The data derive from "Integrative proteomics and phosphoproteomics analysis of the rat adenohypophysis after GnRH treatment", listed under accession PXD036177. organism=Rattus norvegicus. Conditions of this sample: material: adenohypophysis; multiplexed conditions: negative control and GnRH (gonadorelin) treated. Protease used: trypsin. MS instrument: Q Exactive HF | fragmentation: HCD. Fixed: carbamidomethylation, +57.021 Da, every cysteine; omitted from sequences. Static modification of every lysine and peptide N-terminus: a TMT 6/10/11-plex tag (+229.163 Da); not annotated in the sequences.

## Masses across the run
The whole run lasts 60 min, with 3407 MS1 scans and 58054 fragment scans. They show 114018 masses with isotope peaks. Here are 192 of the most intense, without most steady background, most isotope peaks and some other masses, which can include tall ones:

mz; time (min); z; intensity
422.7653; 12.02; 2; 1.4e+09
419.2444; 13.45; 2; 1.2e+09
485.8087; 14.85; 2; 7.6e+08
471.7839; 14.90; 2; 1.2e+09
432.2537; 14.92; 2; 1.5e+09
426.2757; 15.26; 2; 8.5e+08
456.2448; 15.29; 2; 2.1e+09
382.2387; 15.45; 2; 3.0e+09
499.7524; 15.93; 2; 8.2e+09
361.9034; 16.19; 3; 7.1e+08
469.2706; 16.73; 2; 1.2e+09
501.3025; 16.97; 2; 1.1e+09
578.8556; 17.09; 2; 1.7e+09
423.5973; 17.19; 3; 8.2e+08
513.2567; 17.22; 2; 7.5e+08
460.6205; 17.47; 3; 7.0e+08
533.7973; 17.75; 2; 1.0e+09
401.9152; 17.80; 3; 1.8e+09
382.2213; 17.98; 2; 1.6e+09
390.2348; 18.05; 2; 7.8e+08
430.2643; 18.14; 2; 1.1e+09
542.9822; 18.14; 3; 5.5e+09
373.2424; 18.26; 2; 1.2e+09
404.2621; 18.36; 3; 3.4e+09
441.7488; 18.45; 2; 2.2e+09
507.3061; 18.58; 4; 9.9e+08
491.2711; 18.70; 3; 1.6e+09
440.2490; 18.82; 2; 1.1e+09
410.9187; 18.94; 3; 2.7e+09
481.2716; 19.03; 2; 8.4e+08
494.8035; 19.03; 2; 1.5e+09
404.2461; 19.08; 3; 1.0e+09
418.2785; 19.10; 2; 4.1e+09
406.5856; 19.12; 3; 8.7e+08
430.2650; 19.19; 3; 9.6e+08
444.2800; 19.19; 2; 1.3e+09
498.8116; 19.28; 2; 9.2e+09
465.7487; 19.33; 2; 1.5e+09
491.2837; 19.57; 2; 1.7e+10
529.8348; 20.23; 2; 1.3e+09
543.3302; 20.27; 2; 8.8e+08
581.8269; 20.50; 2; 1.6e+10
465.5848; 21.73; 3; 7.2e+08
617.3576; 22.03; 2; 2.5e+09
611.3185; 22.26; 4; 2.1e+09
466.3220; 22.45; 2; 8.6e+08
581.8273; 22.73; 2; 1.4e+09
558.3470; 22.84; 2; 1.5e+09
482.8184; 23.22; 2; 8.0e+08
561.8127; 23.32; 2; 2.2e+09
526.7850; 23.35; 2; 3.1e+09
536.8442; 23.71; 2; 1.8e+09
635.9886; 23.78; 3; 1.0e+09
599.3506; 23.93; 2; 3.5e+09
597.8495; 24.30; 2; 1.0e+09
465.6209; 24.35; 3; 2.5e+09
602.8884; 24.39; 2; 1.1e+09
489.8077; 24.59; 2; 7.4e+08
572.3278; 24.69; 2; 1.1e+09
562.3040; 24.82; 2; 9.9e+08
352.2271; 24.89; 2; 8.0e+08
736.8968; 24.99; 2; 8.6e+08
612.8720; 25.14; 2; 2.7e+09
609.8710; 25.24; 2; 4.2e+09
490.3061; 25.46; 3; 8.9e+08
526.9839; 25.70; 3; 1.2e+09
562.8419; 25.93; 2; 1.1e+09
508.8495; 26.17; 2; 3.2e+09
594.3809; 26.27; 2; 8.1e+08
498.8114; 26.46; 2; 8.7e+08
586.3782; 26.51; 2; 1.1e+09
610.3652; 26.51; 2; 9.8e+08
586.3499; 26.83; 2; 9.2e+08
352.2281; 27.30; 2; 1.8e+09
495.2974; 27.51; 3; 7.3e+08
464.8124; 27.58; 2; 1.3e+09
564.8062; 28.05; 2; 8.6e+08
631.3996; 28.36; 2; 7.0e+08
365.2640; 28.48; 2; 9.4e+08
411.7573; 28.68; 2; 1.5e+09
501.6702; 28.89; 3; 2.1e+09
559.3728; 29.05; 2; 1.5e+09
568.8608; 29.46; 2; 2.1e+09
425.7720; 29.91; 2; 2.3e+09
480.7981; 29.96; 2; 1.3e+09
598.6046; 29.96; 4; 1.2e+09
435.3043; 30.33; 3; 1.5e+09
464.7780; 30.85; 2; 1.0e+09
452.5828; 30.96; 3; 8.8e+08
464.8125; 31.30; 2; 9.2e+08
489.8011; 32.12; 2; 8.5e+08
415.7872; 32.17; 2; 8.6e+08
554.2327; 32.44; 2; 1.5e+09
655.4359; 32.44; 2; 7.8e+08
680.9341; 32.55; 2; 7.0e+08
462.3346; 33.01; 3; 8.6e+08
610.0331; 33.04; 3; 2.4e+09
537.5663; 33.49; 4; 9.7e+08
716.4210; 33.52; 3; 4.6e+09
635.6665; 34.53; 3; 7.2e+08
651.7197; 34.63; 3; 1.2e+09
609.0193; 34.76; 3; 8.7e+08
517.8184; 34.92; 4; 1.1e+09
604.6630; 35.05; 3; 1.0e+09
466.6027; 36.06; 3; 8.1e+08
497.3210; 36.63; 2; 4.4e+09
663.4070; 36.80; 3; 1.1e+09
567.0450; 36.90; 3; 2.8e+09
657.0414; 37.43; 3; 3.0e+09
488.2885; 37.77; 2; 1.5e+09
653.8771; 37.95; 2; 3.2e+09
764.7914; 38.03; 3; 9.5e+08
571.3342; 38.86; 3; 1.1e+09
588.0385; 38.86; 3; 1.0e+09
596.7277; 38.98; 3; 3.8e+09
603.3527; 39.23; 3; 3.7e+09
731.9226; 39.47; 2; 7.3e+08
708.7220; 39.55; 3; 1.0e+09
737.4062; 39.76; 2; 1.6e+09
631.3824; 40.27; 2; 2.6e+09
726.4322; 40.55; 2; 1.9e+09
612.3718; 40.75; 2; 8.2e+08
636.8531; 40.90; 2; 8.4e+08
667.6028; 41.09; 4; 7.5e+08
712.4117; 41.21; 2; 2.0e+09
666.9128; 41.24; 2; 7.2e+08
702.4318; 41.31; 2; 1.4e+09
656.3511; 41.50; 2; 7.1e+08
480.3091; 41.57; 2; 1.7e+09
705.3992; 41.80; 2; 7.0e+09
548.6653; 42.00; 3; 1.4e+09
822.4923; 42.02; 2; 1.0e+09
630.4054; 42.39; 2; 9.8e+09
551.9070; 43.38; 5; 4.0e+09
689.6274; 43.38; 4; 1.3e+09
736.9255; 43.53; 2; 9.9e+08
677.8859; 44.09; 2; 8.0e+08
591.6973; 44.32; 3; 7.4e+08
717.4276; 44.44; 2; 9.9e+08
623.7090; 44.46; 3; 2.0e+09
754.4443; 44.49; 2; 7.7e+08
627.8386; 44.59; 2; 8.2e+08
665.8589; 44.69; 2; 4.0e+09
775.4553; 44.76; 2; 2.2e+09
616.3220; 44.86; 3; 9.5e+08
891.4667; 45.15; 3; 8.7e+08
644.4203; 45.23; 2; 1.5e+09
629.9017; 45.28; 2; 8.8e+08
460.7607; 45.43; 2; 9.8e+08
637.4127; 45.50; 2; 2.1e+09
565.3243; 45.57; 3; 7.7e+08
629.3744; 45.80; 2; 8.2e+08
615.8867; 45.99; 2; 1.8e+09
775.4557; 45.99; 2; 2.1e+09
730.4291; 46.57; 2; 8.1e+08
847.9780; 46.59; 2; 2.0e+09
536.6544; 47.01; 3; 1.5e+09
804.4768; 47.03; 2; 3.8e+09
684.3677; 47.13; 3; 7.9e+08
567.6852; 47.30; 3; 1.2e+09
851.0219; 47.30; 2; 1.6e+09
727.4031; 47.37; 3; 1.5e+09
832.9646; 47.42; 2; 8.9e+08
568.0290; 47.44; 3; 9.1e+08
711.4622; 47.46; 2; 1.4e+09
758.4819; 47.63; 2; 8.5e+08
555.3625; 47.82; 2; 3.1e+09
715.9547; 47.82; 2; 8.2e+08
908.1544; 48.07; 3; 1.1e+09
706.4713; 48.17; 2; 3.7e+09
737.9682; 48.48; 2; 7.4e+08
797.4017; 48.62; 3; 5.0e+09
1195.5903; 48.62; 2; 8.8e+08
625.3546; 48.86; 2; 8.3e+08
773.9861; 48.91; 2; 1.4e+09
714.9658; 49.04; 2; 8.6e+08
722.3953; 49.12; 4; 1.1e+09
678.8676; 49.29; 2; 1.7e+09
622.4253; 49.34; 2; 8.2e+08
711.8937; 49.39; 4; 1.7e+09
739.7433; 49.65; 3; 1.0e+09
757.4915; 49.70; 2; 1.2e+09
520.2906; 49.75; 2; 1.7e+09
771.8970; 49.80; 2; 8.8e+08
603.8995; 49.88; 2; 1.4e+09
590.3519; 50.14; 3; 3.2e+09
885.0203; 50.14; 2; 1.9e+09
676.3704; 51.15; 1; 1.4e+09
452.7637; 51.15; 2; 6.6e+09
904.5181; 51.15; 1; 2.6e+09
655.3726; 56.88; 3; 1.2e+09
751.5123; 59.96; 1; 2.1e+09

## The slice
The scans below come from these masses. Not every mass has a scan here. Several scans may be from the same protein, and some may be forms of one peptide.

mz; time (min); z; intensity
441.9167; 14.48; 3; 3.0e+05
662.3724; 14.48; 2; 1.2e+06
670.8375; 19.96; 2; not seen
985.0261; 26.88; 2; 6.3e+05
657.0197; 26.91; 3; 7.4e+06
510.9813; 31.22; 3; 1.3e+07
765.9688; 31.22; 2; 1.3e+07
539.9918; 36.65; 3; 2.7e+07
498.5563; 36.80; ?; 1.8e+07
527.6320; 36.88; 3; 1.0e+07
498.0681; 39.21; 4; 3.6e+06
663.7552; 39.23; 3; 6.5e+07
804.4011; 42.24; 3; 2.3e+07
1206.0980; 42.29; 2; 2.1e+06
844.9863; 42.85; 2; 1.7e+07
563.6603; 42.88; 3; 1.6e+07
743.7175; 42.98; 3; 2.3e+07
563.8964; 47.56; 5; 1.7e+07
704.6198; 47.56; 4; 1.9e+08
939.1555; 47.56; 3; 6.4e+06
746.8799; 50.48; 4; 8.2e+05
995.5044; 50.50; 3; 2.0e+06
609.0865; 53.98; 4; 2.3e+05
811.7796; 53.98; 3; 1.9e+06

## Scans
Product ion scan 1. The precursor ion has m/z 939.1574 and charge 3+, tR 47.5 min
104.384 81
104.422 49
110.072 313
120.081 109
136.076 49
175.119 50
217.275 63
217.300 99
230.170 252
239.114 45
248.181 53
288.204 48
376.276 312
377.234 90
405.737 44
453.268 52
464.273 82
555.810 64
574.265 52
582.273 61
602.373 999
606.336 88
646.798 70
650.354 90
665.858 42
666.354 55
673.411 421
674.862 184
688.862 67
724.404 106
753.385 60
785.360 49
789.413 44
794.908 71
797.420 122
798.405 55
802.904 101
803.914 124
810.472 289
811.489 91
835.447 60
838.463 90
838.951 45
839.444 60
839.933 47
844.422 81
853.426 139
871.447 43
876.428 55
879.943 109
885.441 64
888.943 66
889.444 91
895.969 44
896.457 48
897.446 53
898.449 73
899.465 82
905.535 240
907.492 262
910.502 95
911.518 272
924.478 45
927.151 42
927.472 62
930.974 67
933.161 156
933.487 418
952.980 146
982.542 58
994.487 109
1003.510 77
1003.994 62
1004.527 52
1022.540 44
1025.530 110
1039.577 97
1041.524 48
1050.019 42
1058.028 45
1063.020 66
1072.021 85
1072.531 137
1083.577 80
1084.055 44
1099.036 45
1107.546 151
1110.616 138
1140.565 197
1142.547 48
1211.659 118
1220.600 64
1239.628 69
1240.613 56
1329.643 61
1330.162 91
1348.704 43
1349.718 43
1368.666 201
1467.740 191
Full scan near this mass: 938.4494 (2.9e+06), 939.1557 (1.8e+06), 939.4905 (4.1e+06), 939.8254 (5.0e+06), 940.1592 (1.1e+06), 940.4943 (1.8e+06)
Labelled peaks:
y1 +K: 376.276
y3 +PE: 602.373
y4 +A: 673.411
y5 +H: 810.472
y5²⁺: 405.737
y6 +T: 911.518
y7 +Q: 1039.577
y8 +A: 1110.616
y8²⁺: 555.810
y9 +T: 1211.659
y9²⁺: 606.336
y10 +H: 1348.704
y10²⁺: 674.862
y11²⁺ +V: 724.404
y13²⁺ +VE: 838.463
y14²⁺ +D: 895.969
b1 +F: 377.234
b2 +S: 464.273
b3 +W: 650.354
b4 +F: 797.420
b5 +I: 910.502
b6 +D: 1025.530
b7 +D: 1140.565
b8 +V: 1239.628
b9 +E: 1368.666
b10 +V: 1467.740
b11²⁺ +H: 802.904
b12²⁺ +T: 853.426
b13²⁺ +A: 888.943
b14²⁺ +Q: 952.980
b15²⁺ +T: 1003.510
b16²⁺ +H: 1072.021
b17²⁺ +A: 1107.546
b19²⁺ +PE: 1220.600
y7-NH3: 1022.540
y10-H2O²⁺: 665.858
y10-NH3²⁺: 666.354
b12-H2O²⁺: 844.422
b13-H2O²⁺: 879.943
b15-H2O²⁺: 994.487
b16-H2O²⁺: 1063.020
b17-NH3²⁺: 1099.036
precursor-H2O³⁺: 933.161
precursor-NH3³⁺: 933.487
int(HT): 239.114
H immonium: 110.072
F immonium: 120.081
whole tag: 230.170
b13²⁺ isotope: 889.444
b16²⁺ isotope: 1072.531
y10 isotope: 1349.718
Peptide call: FSWFIDDVEVHTAQTHAPEK
Chance of being right: 99%
Other possibilities: none close
Protein: Ig gamma-2A chain C region (Igg-2a, P20760)

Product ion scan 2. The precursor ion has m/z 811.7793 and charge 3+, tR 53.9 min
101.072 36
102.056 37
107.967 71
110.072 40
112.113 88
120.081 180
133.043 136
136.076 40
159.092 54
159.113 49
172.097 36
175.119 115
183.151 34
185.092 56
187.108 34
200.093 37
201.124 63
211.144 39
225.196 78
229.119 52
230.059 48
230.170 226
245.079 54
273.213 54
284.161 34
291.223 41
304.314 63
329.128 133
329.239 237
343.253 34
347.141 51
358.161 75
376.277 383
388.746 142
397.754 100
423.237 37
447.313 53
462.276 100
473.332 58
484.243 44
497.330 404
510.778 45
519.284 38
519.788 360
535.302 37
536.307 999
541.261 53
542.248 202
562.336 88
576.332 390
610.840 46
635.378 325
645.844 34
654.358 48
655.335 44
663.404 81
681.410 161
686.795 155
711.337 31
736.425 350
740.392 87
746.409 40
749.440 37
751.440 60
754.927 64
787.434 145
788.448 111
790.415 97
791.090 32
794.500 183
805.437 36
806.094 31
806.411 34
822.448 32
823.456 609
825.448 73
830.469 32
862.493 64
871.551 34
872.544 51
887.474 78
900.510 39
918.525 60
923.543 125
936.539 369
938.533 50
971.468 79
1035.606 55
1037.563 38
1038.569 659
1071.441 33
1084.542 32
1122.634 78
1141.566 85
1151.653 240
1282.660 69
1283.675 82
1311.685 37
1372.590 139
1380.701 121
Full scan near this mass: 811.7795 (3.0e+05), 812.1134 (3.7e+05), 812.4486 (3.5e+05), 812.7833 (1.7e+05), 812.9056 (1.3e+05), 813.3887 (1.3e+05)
Labelled peaks:
y1 +K: 376.277
y2 +C: 536.307
y3 +V: 635.378
y4 +T: 736.425
y5 +S: 823.456
y6 +L: 936.539
y7 +V: 1035.606
y8 +S: 1122.634
b1 +V: 329.239
b3 +PA: 497.330
b5 +PS: 681.410
b6 +I: 794.500
b7 +E: 923.543
b8 +D: 1038.569
b9 +I: 1151.653
b10 +C: 1311.685
y2-NH3: 519.284
y5-H2O: 805.437
y6-H2O: 918.525
b5-H2O: 663.404
b11-H2O: 1380.701
int(SV-CO): 159.113
int(PS): 185.092
int(SV): 187.108
int(SI): 201.124
int(DI): 229.119
int(ED): 245.079
int(CSV-H2O): 329.128
int(CSV): 347.141
int(IED): 358.161
int(PSIED): 542.248
int(PSIEDI): 655.335
E immonium: 102.056
C(cam) immonium: 133.043
whole tag: 230.170
Peptide call: VPAPSIEDICSVLSTVCK
Chance of being right: 99%
Other possibilities: none close
Protein: Replication factor C subunit 3 (Rfc3, F7F7G0)

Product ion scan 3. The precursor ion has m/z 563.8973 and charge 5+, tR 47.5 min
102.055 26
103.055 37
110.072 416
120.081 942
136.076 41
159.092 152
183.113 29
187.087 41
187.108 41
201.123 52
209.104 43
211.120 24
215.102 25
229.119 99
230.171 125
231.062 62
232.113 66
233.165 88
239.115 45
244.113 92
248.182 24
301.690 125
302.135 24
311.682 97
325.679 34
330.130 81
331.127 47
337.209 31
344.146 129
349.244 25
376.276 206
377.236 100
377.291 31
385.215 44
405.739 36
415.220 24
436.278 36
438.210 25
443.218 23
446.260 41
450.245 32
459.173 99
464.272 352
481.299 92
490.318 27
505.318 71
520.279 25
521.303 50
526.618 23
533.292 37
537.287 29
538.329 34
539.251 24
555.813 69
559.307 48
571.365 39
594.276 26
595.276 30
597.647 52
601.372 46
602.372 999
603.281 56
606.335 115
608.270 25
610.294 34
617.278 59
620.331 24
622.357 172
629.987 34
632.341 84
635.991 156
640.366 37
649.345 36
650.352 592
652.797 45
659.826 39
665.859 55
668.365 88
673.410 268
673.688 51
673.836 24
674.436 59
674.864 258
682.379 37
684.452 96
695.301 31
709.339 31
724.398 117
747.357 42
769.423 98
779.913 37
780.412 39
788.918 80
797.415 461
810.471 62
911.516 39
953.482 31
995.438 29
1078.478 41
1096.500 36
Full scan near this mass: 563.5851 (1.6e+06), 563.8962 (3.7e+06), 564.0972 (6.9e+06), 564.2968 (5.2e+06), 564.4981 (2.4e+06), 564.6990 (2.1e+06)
The same neutral mass as scan 1, at another charge and at about the same time. Shared peaks include scan 1's y4, y5, y5²⁺, y6, y8²⁺, y9²⁺, y10²⁺ and y11²⁺.
Labelled peaks:
y1 +K: 376.276
y2 +E: 505.318
y3 +P: 602.372
y3²⁺: 301.690
y4 +A: 673.410
y4²⁺: 337.209
y5 +H: 810.471
y5²⁺: 405.739
y6 +T: 911.516
y8²⁺ +AQ: 555.813
y9²⁺ +T: 606.335
y10²⁺ +H: 674.864
y10³⁺: 450.245
y11²⁺ +V: 724.398
y12²⁺ +E: 788.918
y13³⁺ +V: 559.307
y14³⁺ +D: 597.647
y15²⁺ +D: 953.482
y15³⁺: 635.991
y16³⁺ +I: 673.688
b1 +F: 377.236
b2 +S: 464.272
b3 +W: 650.352
b4 +F: 797.415
y10-H2O²⁺: 665.859
y12-H2O²⁺: 779.913
y12-NH3²⁺: 780.412
b2-H2O: 446.260
b3-H2O: 632.341
a1: 349.244
a2: 436.278
a3: 622.357
a4: 769.423
int(DV-CO): 187.108
int(ID-CO): 201.123
int(HA): 209.104
int(HT-CO): 211.120
int(DV): 215.102
int(ID): 229.119
int(DD): 231.062
int(HT): 239.115
int(DDV): 330.130
int(IDD): 344.146
int(HTAQ): 438.210
int(IDDV): 443.218
int(DDVE): 459.173
E immonium: 102.055
H immonium: 110.072
F immonium: 120.081
W immonium: 159.092
whole tag: 230.171
Peptide call: FSWFIDDVEVHTAQTHAPEK
Chance of being right: 99%
Other possibilities: none close
Protein: Ig gamma-2A chain C region (Igg-2a, P20760)

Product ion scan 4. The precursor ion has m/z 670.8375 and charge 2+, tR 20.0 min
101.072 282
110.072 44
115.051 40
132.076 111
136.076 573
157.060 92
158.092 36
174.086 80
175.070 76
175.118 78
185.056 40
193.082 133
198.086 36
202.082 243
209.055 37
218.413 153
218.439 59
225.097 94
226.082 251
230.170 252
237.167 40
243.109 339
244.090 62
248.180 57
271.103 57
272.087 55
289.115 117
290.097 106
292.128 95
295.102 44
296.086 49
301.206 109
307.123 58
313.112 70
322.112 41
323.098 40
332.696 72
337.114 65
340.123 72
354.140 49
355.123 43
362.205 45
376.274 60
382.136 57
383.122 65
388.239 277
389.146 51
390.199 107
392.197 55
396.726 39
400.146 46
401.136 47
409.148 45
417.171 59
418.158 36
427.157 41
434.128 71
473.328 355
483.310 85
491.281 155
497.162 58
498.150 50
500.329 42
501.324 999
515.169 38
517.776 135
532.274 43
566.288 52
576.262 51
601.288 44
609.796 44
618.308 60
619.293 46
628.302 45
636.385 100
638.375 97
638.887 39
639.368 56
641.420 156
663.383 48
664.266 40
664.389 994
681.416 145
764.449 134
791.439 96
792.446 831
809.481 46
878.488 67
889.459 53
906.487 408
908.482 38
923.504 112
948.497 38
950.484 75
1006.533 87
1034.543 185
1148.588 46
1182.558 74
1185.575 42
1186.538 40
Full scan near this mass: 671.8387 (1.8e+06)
Labelled peaks:
y2 +SS: 193.082
y3 +N: 307.123
b1 +A: 301.206
b2 +S: 388.239
b3 +I: 501.324
b4 +Y: 664.389
b5 +Q: 792.446
b6 +N: 906.487
b7 +Q: 1034.543
b8 +N: 1148.588
y2-H2O: 175.070
y3-H2O: 289.115
y3-NH3: 290.097
y4-H2O: 417.171
y4-NH3: 418.158
b3-H2O: 483.310
b6-NH3: 889.459
a3: 473.328
a5: 764.449
a6: 878.488
int(NS-CO): 174.086
int(NS): 202.082
int(QN): 243.109
int(YQ): 292.128
Q immonium: 101.072
Y immonium: 136.076
whole tag: 230.170
Peptide call: ASIYQNQNSS
Chance of being right: 99%
Other possibilities: none close
Protein: Double PHD fingers 2 (Dpf2, A0ABK0LDI8)

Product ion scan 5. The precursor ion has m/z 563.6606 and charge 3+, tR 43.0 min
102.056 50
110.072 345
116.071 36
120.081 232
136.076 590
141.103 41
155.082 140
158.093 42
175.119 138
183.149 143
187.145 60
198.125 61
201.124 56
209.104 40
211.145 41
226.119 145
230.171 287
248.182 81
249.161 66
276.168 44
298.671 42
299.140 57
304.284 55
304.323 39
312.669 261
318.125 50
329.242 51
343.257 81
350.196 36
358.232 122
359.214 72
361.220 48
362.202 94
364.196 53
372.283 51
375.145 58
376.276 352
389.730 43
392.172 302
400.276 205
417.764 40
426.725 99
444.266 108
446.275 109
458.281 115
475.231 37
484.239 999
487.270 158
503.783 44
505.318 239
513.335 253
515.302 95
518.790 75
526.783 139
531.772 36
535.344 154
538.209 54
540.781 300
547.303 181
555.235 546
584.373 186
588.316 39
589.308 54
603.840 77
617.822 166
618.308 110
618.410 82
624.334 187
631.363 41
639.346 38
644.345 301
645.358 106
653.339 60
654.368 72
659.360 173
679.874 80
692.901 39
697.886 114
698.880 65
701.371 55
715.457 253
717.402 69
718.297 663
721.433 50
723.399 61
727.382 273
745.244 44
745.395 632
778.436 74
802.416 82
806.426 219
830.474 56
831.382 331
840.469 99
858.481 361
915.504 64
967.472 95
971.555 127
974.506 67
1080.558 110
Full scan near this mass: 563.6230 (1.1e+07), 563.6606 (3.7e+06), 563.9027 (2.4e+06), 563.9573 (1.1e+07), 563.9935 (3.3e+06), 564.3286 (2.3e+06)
Labelled peaks:
y1 +K: 376.276
y2 +E: 505.318
y3 +I: 618.410
y4 +P: 715.457
y4²⁺: 358.232
b1 +V: 329.242
b2 +N(deam): 444.266
b4 +SG: 588.316
b5 +A: 659.360
b6 +F: 806.426
b8 +PA: 974.506
a5: 631.363
a6: 778.436
E immonium: 102.056
F immonium: 120.081
whole tag: 230.171
Peptide call: VN(deam)SGAFPAPIEK
Chance of being right: 90%
Other possibilities: none close
Protein: Ig gamma-2A chain C region (Igg-2a, P20760)

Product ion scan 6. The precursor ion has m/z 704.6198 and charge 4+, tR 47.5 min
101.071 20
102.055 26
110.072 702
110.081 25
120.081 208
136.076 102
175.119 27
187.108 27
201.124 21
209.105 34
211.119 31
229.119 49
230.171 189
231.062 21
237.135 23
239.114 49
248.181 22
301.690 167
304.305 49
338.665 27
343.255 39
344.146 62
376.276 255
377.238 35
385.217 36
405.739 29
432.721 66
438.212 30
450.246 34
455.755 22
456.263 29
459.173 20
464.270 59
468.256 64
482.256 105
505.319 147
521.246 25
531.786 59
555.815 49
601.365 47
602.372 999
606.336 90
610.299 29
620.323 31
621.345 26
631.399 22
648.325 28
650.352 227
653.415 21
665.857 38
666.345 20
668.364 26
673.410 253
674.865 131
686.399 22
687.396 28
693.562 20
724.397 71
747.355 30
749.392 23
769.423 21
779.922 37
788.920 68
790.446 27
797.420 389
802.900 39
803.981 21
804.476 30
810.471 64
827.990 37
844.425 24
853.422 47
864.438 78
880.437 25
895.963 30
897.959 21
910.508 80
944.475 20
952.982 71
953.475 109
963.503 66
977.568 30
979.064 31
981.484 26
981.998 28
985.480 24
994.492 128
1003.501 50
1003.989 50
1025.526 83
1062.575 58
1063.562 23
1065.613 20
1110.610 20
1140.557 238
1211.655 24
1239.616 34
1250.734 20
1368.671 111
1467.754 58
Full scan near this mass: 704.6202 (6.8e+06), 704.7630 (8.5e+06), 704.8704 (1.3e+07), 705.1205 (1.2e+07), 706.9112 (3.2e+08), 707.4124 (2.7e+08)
Same neutral mass as scan 3, in a different charge state and at about the same time. Shared peaks include scan 3's y5²⁺, y8²⁺, y9²⁺, y10²⁺, y10³⁺, y11²⁺, y12²⁺ and y15²⁺.
Labelled peaks:
y1 +K: 376.276
y2 +E: 505.319
y3 +P: 602.372
y3²⁺: 301.690
y4 +A: 673.410
y5 +H: 810.471
y5²⁺: 405.739
y6²⁺ +T: 456.263
y8 +AQ: 1110.610
y8²⁺: 555.815
y9 +T: 1211.655
y9²⁺: 606.336
y10²⁺ +H: 674.865
y10³⁺: 450.246
y11²⁺ +V: 724.397
y12²⁺ +E: 788.920
y14²⁺ +DV: 895.963
y15²⁺ +D: 953.475
b1 +F: 377.238
b2 +S: 464.270
b3 +W: 650.352
b4 +F: 797.420
b5 +I: 910.508
b6 +D: 1025.526
b7 +D: 1140.557
b8 +V: 1239.616
b9 +E: 1368.671
b10 +V: 1467.754
b11²⁺ +H: 802.900
b12²⁺ +T: 853.422
b14²⁺ +AQ: 952.982
b15²⁺ +T: 1003.501
y10-H2O²⁺: 665.857
y10-NH3²⁺: 666.345
y12-H2O²⁺: 779.922
b12-H2O²⁺: 844.425
b14-NH3²⁺: 944.475
b15-H2O²⁺: 994.492
a4: 769.423
int(ID-CO): 201.124
int(HA): 209.105
int(HT-CO): 211.119
int(ID): 229.119
int(DD): 231.062
int(VH): 237.135
int(HT): 239.114
int(IDD): 344.146
int(HTAQ): 438.212
int(DDVE): 459.173
Q immonium: 101.071
E immonium: 102.055
H immonium: 110.072
F immonium: 120.081
whole tag: 230.171
Peptide call: FSWFIDDVEVHTAQTHAPEK
Chance of being right: 99%
Other possibilities: none close
Protein: Ig gamma-2A chain C region (Igg-2a, P20760)

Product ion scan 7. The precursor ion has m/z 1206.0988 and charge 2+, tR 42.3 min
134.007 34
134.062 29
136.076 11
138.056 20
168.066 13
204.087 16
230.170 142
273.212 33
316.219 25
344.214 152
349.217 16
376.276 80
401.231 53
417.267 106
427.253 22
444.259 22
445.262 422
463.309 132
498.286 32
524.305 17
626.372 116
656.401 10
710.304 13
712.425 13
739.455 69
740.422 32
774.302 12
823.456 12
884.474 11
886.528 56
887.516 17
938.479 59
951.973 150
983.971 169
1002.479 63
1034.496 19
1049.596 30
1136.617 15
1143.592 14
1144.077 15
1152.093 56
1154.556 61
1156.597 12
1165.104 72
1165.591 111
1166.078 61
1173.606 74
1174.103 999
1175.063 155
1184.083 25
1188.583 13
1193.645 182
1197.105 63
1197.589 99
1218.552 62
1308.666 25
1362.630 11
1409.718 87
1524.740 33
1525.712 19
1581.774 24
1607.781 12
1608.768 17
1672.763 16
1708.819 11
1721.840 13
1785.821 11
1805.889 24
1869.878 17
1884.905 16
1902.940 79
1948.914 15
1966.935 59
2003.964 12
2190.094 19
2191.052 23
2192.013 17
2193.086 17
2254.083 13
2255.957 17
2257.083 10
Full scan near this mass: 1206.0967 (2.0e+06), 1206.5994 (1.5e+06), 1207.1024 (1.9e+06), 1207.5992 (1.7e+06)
Labelled peaks:
y1 +K: 376.276
y2 +S: 463.309
y3 +Y: 626.372
y4 +L: 739.455
y5 +F: 886.528
y6 +Y: 1049.596
y7 +S: 1136.617
y8 +G: 1193.645
y9 +D: 1308.666
y10 +T: 1409.718
y11 +D: 1524.740
y14 +PTM(ox): 1869.878
y15 +P: 1966.935
y15²⁺: 983.971
y16²⁺ +T: 1034.496
b1 +N: 344.214
b2 +T: 445.262
b5 +PPT: 740.422
b7 +M(ox)D: 1002.479
b9 +TD: 1218.552
b14: 1785.821
y12-CH4SO: 1607.781
y14-CH4SO: 1805.889
y15-CH4SO: 1902.940
y15-CH4SO²⁺: 951.973
b2-H2O: 427.253
b3-H2O: 524.305
b6-CH4SO: 823.456
b7-CH4SO: 938.479
b9-CH4SO: 1154.556
a1: 316.219
a2: 417.267
a5: 712.425
precursor-CH4SO²⁺: 1174.103
precursor-H2O²⁺: 1197.105
precursor-NH3²⁺: 1197.589
Y immonium: 136.076
whole tag: 230.170
Peptide call: NTPPTM(ox)DTDGSYFLYSK
Chance of being right: 99%
Other possibilities: none close
Protein: Ig gamma-2A chain C region (Igg-2a, P20760) (or a close relative)

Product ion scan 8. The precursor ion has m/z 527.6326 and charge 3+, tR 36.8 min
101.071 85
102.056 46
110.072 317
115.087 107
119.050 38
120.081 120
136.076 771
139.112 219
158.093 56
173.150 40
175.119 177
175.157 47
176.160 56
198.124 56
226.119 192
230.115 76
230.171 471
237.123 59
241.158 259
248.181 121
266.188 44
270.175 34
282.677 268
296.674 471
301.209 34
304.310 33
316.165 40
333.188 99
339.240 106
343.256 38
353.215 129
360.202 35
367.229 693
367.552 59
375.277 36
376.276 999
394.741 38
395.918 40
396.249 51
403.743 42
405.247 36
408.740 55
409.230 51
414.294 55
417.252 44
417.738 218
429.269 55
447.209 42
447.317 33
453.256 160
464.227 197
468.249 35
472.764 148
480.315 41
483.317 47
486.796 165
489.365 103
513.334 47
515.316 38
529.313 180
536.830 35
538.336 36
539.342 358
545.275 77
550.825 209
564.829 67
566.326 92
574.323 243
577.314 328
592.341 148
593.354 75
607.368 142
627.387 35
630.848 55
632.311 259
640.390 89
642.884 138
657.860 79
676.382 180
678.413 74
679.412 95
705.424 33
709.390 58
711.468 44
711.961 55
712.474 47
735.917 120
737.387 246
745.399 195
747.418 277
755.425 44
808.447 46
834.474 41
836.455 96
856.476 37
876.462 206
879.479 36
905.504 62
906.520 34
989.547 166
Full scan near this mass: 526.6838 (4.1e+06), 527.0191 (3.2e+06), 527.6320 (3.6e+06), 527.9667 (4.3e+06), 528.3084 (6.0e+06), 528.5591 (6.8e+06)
Labelled peaks:
y1 +R: 175.119
y3 +GT: 333.188
y4 +M: 464.227
y5 +L: 577.314
y6 +V: 676.382
y7 +A: 747.418
y8 +E: 876.462
y9 +L: 989.547
b1 +H: 367.229
b3 +PQ: 592.341
b3²⁺: 296.674
b4 +L: 705.424
b4²⁺: 353.215
b5 +E: 834.474
b5²⁺: 417.738
b6 +A: 905.504
b6²⁺: 453.256
y1-NH3: 158.093
y3-NH3: 316.165
b8-NH3²⁺: 550.825
int(PQLE): 468.249
Q immonium: 101.071
E immonium: 102.056
H immonium: 110.072
whole tag: 230.171
Peptide call: HPQLEAVLMGTR
Chance of being right: 99%
Other possibilities: none close
Protein: FAD synthase (rCG_62600, A6J6F7)

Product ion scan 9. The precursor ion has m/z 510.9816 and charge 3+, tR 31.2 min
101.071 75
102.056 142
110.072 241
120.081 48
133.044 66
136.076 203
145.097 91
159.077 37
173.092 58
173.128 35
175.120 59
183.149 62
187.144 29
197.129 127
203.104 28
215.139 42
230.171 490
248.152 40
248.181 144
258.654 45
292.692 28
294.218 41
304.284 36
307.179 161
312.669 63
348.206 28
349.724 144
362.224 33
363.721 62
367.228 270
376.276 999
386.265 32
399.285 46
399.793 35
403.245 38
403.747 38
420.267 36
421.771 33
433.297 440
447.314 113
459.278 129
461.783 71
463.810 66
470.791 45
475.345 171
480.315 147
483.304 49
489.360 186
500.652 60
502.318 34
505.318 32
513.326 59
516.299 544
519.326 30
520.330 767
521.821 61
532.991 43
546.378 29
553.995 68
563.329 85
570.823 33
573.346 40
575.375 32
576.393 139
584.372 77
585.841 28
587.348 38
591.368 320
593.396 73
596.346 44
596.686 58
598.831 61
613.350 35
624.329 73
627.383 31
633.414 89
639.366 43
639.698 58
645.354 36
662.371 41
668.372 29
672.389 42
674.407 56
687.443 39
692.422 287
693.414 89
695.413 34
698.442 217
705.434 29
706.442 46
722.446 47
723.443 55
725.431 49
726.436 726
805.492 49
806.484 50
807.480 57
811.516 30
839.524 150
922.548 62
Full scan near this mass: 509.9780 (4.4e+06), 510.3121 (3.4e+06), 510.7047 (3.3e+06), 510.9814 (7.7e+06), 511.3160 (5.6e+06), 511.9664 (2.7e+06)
Labelled peaks:
y1 +K: 376.276
y2 +G: 433.297
y3 +S: 520.330
y4 +A: 591.368
y5 +T: 692.422
y6 +L: 805.492
b2 +TQ: 459.278
b3 +G: 516.299
b4 +P: 613.350
b5 +I: 726.436
b6 +L: 839.524
y3-H2O: 502.318
y5-H2O: 674.407
b7-H2O: 922.548
a5: 698.442
int(TA-CO): 145.097
int(AS): 159.077
int(TA): 173.092
int(LT-CO): 187.144
int(LT-H2O): 197.129
int(LT): 215.139
Q immonium: 101.071
whole tag: 230.171
Peptide call: TQGPILTASGK
Chance of being right: 99%
Other possibilities: none close
Protein: a variant or close relative of Interleukin enhancer-binding factor 3 (Ilf3, Q9JIL3)
Another precursor seems to contribute: HILETESLK, 3+, precursor 509.98. Ions: b2 480.315, y2 489.360, y3 576.393, b3 593.396, y4 705.434, y5 806.484

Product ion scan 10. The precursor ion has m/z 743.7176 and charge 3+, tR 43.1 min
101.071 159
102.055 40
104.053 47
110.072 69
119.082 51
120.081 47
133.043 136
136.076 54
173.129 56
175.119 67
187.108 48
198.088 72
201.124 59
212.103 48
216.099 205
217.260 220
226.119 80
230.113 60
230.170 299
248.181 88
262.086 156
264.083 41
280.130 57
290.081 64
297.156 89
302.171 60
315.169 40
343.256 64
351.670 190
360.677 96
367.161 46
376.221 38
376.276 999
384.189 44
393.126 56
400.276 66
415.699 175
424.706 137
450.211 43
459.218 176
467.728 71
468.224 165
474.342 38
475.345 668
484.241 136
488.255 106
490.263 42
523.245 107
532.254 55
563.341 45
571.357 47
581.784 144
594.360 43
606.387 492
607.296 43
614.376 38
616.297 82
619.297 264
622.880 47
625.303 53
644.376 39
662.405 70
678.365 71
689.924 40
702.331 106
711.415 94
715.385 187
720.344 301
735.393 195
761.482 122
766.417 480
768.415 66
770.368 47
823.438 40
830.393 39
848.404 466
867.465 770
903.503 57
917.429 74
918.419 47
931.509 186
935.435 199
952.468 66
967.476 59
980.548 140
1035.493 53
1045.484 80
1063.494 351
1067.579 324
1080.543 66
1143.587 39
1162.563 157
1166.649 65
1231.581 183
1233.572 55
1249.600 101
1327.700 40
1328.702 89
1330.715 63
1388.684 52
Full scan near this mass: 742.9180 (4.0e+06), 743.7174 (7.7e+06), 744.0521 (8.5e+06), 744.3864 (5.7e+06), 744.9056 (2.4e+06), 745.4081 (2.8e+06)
Labelled peaks:
y1 +K: 376.276
y2 +V: 475.345
y3 +M: 606.387
y4 +C: 766.417
y5 +T: 867.465
y6 +I: 980.548
y7 +S: 1067.579
y8 +V: 1166.649
b2 +EE: 488.255
b3 +M: 619.297
b4 +T: 720.344
b5 +Q: 848.404
b6 +S: 935.435
b7 +Q: 1063.494
b8 +V: 1162.563
b9 +S: 1249.600
b4-H2O: 702.331
b5-H2O: 830.393
b6-H2O: 917.429
b7-H2O: 1045.484
b9-H2O: 1231.581
a7: 1035.493
int(SI-CO): 173.129
int(VS): 187.108
int(QS-H2O): 198.088
int(SI): 201.124
int(TQ-H2O): 212.103
int(QS): 216.099
int(TQ): 230.113
int(TC): 262.086
int(SQV-H2O): 297.156
int(SIT): 302.171
int(SQV): 315.169
int(TCM): 393.126
Q immonium: 101.071
E immonium: 102.055
M immonium: 104.053
C(cam) immonium: 133.043
whole tag: 230.170
Peptide call: EEMTQSQVSITCMVK
Chance of being right: 99%
Other possibilities: none close
Protein: Ig gamma-2A chain C region (Igg-2a, P20760)

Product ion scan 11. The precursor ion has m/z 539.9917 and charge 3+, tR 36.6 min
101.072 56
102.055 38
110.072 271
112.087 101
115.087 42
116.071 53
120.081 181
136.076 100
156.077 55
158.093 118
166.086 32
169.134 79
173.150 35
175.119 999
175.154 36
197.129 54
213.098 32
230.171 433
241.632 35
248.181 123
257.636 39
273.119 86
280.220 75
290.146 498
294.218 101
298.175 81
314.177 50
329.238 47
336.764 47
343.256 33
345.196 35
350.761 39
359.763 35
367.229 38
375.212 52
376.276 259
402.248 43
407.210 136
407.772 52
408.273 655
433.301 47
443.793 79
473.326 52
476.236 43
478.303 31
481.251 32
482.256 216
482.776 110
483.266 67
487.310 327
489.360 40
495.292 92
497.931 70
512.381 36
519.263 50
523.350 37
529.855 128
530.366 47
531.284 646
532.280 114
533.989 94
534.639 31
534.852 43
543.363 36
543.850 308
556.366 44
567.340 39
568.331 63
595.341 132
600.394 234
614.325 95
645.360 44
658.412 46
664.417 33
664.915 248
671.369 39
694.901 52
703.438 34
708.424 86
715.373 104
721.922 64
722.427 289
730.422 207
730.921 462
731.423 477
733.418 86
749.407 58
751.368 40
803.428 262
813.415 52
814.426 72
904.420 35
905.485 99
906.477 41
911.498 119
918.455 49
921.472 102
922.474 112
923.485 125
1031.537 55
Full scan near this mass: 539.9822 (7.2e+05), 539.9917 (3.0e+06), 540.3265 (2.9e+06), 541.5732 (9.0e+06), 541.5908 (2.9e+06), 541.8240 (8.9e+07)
Labelled peaks:
y1 +R: 175.119
y2 +D: 290.146
y4 +LE: 532.280
y5 +I: 645.360
y7 +AS: 803.428
y8 +D: 918.455
y9 +L: 1031.537
b1²⁺ +K: 294.218
b2²⁺ +L: 350.761
b3²⁺ +D: 408.273
b4²⁺ +A: 443.793
b5²⁺ +S: 487.310
b6²⁺ +I: 543.850
b7²⁺ +L: 600.394
b8²⁺ +E: 664.915
b9²⁺ +D: 722.427
y1-NH3: 158.093
y2-NH3: 273.119
y4-H2O²⁺: 257.636
y5-H2O²⁺: 314.177
b5-H2O²⁺: 478.303
b6-H2O²⁺: 534.852
precursor-H2O³⁺: 533.989
E immonium: 102.055
R-NH3 immonium: 112.087
whole tag: 230.171
Peptide call: KLDASILEDR
Chance of being right: 99%
Other possibilities: none close
Protein: Double PHD fingers 2 (Dpf2, A0ABK0LDI8)

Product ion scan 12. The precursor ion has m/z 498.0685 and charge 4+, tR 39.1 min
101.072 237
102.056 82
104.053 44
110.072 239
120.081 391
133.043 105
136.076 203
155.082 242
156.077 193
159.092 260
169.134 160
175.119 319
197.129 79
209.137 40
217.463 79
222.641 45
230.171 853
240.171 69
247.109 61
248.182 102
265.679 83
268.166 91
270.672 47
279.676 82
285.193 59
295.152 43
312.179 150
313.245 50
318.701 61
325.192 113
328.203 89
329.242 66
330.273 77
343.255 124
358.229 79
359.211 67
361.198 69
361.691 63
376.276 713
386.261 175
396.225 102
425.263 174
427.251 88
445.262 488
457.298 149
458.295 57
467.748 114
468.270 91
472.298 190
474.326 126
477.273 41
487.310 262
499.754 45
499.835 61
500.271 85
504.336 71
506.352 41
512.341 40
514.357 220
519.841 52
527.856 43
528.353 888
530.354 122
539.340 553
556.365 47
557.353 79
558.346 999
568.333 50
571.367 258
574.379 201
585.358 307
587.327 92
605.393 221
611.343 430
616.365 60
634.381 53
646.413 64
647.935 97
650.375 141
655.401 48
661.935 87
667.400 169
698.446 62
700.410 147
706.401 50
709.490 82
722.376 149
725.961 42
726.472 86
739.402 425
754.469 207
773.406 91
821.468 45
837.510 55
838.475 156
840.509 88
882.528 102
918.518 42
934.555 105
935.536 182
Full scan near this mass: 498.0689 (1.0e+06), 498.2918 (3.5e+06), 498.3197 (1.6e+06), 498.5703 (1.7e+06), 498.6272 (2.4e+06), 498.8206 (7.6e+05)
Labelled peaks:
y1 +K: 376.276
y2 +Y: 539.340
y3 +Q: 667.400
y5 +GL: 837.510
y6 +P: 934.555
y7²⁺ +K: 646.413
b1 +L: 343.255
b2 +N: 457.298
b3 +Q: 585.358
b4 +L: 698.446
b5²⁺ +K: 528.353
b7²⁺ +PG: 605.393
b8²⁺ +L: 661.935
b9²⁺ +Q: 725.961
y3-NH3: 650.375
b3-NH3: 568.333
b5-NH3²⁺: 519.841
int(PGL): 268.166
int(PGLQ): 396.225
int(KPG): 512.341
Q immonium: 101.072
Y immonium: 136.076
whole tag: 230.171
Peptide call: LNQLKPGLQYK
Chance of being right: 99%
Other possibilities: none close
Protein: Interleukin enhancer-binding factor 3 (Ilf3, Q9JIL3)

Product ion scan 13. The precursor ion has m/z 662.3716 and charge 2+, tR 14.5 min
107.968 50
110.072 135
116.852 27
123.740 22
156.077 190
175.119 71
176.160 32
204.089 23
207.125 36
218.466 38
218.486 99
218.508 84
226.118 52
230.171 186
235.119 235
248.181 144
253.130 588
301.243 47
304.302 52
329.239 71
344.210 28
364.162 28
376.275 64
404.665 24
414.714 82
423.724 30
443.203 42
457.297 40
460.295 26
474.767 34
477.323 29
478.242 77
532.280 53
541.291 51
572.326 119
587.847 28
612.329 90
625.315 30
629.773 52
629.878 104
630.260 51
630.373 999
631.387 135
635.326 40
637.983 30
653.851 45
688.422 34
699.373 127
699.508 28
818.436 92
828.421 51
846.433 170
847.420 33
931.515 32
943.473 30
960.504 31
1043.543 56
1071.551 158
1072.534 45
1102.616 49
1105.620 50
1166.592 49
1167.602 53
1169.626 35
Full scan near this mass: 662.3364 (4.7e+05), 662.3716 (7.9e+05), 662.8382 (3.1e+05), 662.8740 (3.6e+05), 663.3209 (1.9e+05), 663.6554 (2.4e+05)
Labelled peaks:
y1 +K: 376.275
y2 +T: 477.323
b1 +V: 329.239
b2 +Q: 457.297
b3 +D: 572.326
b5 +QM(ox): 847.420
y2-NH3: 460.295
y4-CH4SO: 688.422
a1: 301.243
precursor-CH4SO²⁺: 630.373
precursor-NH3²⁺: 653.851
whole tag: 230.171
Peptide call: VQDQM(ox)TK
Chance of being right: 90%
Other possibilities: none close
Protein: Nuclear pore complex protein Nup54 (Nup54, P70582)

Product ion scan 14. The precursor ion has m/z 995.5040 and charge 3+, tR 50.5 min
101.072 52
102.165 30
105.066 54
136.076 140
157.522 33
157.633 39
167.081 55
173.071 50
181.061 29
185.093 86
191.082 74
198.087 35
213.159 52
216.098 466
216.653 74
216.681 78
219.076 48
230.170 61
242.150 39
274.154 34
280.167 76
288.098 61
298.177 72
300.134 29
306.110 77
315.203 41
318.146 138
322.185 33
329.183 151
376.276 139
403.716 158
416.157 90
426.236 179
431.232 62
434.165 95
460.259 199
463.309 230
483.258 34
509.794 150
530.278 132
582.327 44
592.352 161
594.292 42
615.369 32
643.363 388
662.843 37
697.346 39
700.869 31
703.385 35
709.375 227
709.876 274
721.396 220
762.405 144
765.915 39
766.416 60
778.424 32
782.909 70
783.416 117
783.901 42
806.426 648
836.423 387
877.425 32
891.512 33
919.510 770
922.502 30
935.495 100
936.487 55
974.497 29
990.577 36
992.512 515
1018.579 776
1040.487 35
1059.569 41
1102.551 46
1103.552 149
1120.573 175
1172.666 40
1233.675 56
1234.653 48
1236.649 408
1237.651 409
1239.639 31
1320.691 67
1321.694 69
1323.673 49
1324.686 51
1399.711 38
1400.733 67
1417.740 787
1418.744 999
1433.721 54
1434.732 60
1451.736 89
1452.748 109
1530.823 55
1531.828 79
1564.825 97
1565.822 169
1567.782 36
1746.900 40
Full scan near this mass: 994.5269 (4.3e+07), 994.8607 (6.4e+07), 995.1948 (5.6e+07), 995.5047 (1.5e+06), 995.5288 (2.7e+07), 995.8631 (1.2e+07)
Labelled peaks:
y1 +K: 376.276
y4 +PCE: 762.405
y5 +D: 877.425
y6 +Y: 1040.487
b8: 1059.569
b9 +I: 1172.666
b11 +VM(ox): 1418.744
b11-H2O: 1400.733
Y immonium: 136.076
whole tag: 230.170
Peptide call: VLECLASGIVM(ox)PDGSGIYDPCEK
Chance of being right: 55%
Other possibilities: none close
Protein: Interleukin enhancer-binding factor 3 (Ilf3, Q9JIL3), if the peptide is right

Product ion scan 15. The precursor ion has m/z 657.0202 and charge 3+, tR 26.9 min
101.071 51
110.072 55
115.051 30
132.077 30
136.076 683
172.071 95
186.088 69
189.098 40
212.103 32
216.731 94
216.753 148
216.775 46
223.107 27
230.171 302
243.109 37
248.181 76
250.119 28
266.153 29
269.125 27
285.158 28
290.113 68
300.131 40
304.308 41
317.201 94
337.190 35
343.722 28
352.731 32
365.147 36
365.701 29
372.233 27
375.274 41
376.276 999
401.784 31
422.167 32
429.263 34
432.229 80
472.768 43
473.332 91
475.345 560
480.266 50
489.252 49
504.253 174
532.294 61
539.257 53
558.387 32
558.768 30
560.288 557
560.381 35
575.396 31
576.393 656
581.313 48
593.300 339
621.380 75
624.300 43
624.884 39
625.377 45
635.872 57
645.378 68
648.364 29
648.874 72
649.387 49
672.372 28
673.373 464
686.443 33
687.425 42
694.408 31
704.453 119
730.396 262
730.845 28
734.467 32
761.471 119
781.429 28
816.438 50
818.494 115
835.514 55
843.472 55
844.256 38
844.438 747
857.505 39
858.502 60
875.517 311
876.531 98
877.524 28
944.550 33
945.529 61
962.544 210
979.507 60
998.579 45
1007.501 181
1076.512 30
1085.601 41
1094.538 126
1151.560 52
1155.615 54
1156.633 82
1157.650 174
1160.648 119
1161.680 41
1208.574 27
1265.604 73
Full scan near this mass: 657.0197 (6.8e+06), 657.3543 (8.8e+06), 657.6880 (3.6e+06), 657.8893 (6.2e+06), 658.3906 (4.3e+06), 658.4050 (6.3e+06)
Labelled peaks:
y1 +K: 376.276
y2 +V: 475.345
y3 +T: 576.393
y4 +Q: 704.453
y4²⁺: 352.731
y5 +G: 761.471
y6 +G: 818.494
y7 +G: 875.517
y8 +S: 962.544
b1 +S: 317.201
b2 +D: 432.229
b3 +G: 489.252
b4 +A: 560.288
b5 +I: 673.373
b6 +G: 730.396
b7 +N: 844.438
b8 +Y: 1007.501
b9 +S: 1094.538
b10 +G: 1151.560
b11 +G: 1208.574
b12 +G: 1265.604
y3-H2O: 558.387
y4-H2O: 686.443
y4-NH3: 687.425
y4-H2O²⁺: 343.722
y5-H2O²⁺: 372.233
y7-H2O: 857.505
y8-NH3: 945.529
y8-H2O²⁺: 472.768
b9-H2O: 1076.512
a4: 532.294
a5: 645.378
a7: 816.438
a8: 979.507
int(GG): 115.051
int(GN): 172.071
int(GQ): 186.088
int(GGQ): 243.109
int(IGN): 285.158
int(GGGQ): 300.131
int(NYS): 365.147
int(GNYS): 422.167
Q immonium: 101.071
Y immonium: 136.076
whole tag: 230.171
Peptide call: SDGAIGNYSGGGQTVK
Chance of being right: 99%
Other possibilities: none close
Protein: Methylated-DNA--protein-cysteine methyltransferase (Mgmt, P24528)
Another precursor seems to contribute: SYTLSGTK, 2+, precursor 657.89. Ions: b2 480.266, b3 581.313, y4 621.380, y5 734.467, b5 781.429, y6 835.514, y7 998.579

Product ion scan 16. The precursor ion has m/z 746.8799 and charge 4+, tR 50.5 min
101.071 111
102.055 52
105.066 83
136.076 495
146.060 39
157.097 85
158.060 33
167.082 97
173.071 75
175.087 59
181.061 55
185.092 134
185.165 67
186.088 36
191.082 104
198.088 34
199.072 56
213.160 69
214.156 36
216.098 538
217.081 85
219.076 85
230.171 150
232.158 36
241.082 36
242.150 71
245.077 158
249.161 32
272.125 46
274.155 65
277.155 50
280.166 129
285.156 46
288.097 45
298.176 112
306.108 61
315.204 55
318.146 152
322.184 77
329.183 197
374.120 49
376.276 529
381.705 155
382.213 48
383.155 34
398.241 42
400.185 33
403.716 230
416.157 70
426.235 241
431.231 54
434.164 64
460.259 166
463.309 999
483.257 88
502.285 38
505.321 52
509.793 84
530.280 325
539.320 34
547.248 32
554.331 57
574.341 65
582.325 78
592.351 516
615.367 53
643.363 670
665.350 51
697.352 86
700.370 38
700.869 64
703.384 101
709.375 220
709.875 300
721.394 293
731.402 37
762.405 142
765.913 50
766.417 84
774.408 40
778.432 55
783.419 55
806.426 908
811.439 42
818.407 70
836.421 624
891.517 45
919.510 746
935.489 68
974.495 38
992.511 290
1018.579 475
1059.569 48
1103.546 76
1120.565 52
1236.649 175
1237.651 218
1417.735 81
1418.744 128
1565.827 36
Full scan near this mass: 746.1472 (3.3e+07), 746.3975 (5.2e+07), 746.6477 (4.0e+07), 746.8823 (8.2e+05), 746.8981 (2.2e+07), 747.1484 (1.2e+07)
Labelled peaks:
y1 +K: 376.276
y2 +E: 505.321
y3 +C: 665.350
y4 +P: 762.405
y4²⁺: 381.705
b4: 731.402
b8: 1059.569
b11 +IVM(ox): 1418.744
E immonium: 102.055
Y immonium: 136.076
whole tag: 230.171
Peptide call: VLECLASGIVM(ox)PDGSGIYDPCEK
Chance of being right: 90%
Other possibilities: none close
Protein: Interleukin enhancer-binding factor 3 (Ilf3, Q9JIL3)

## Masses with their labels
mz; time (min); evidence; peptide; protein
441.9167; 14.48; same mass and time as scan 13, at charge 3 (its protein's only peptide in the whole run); VQDQM(ox)TK; Nup54 (rests on one peptide)
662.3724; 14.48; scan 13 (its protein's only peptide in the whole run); VQDQM(ox)TK; Nup54 (rests on one peptide)
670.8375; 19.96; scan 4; ASIYQNQNSS; Dpf2
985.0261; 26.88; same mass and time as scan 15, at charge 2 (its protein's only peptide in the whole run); SDGAIGNYSGGGQTVK; Mgmt (rests on one peptide)
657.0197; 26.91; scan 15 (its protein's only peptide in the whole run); SDGAIGNYSGGGQTVK; Mgmt (rests on one peptide)
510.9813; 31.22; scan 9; TQGPILTASGK; a variant or close relative of Ilf3
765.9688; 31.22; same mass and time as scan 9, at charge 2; TQGPILTASGK; a variant or close relative of Ilf3
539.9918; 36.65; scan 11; KLDASILEDR; Dpf2
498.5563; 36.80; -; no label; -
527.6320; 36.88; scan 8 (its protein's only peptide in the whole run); HPQLEAVLMGTR; FAD synthase (A6J6F7) (rests on one peptide)
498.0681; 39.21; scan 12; LNQLKPGLQYK; Ilf3
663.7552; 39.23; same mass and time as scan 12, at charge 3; LNQLKPGLQYK; Ilf3
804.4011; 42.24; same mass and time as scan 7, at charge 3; NTPPTM(ox)DTDGSYFLYSK; Igg-2a (or a close relative)
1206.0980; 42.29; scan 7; NTPPTM(ox)DTDGSYFLYSK; Igg-2a (or a close relative)
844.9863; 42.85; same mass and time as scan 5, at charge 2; VN(deam)SGAFPAPIEK; Igg-2a
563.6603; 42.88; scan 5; VN(deam)SGAFPAPIEK; Igg-2a
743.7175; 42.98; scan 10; EEMTQSQVSITCMVK; Igg-2a
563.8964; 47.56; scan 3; FSWFIDDVEVHTAQTHAPEK; Igg-2a
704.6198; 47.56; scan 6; FSWFIDDVEVHTAQTHAPEK; Igg-2a
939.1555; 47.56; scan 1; FSWFIDDVEVHTAQTHAPEK; Igg-2a
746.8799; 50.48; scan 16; VLECLASGIVM(ox)PDGSGIYDPCEK; Ilf3
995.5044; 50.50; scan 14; VLECLASGIVM(ox)PDGSGIYDPCEK (uncertain); Ilf3, if the peptide is right
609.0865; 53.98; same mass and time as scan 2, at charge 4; VPAPSIEDICSVLSTVCK; Rfc3
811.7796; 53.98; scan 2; VPAPSIEDICSVLSTVCK; Rfc3

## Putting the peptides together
- Scans 1, 3, 5, 6, 7 and 10: 4 peptides of Ig gamma-2A chain C region (Igg-2a, P20760). These scans cover residues 150-169, 198-209, 231-245 and 268-284 of its 322 residues. 1 of the peptides could also come from a close relative.
- Scans 4 and 11: 2 peptides of Double PHD fingers 2 (Dpf2, A0ABK0LDI8). These scans cover residues 196-205 and 396-405 of its 405 residues.
- Scans 9, 12 and 16: 3 peptides of Interleukin enhancer-binding factor 3 (Ilf3, Q9JIL3) or of its close relatives. Scan 14 may belong here too.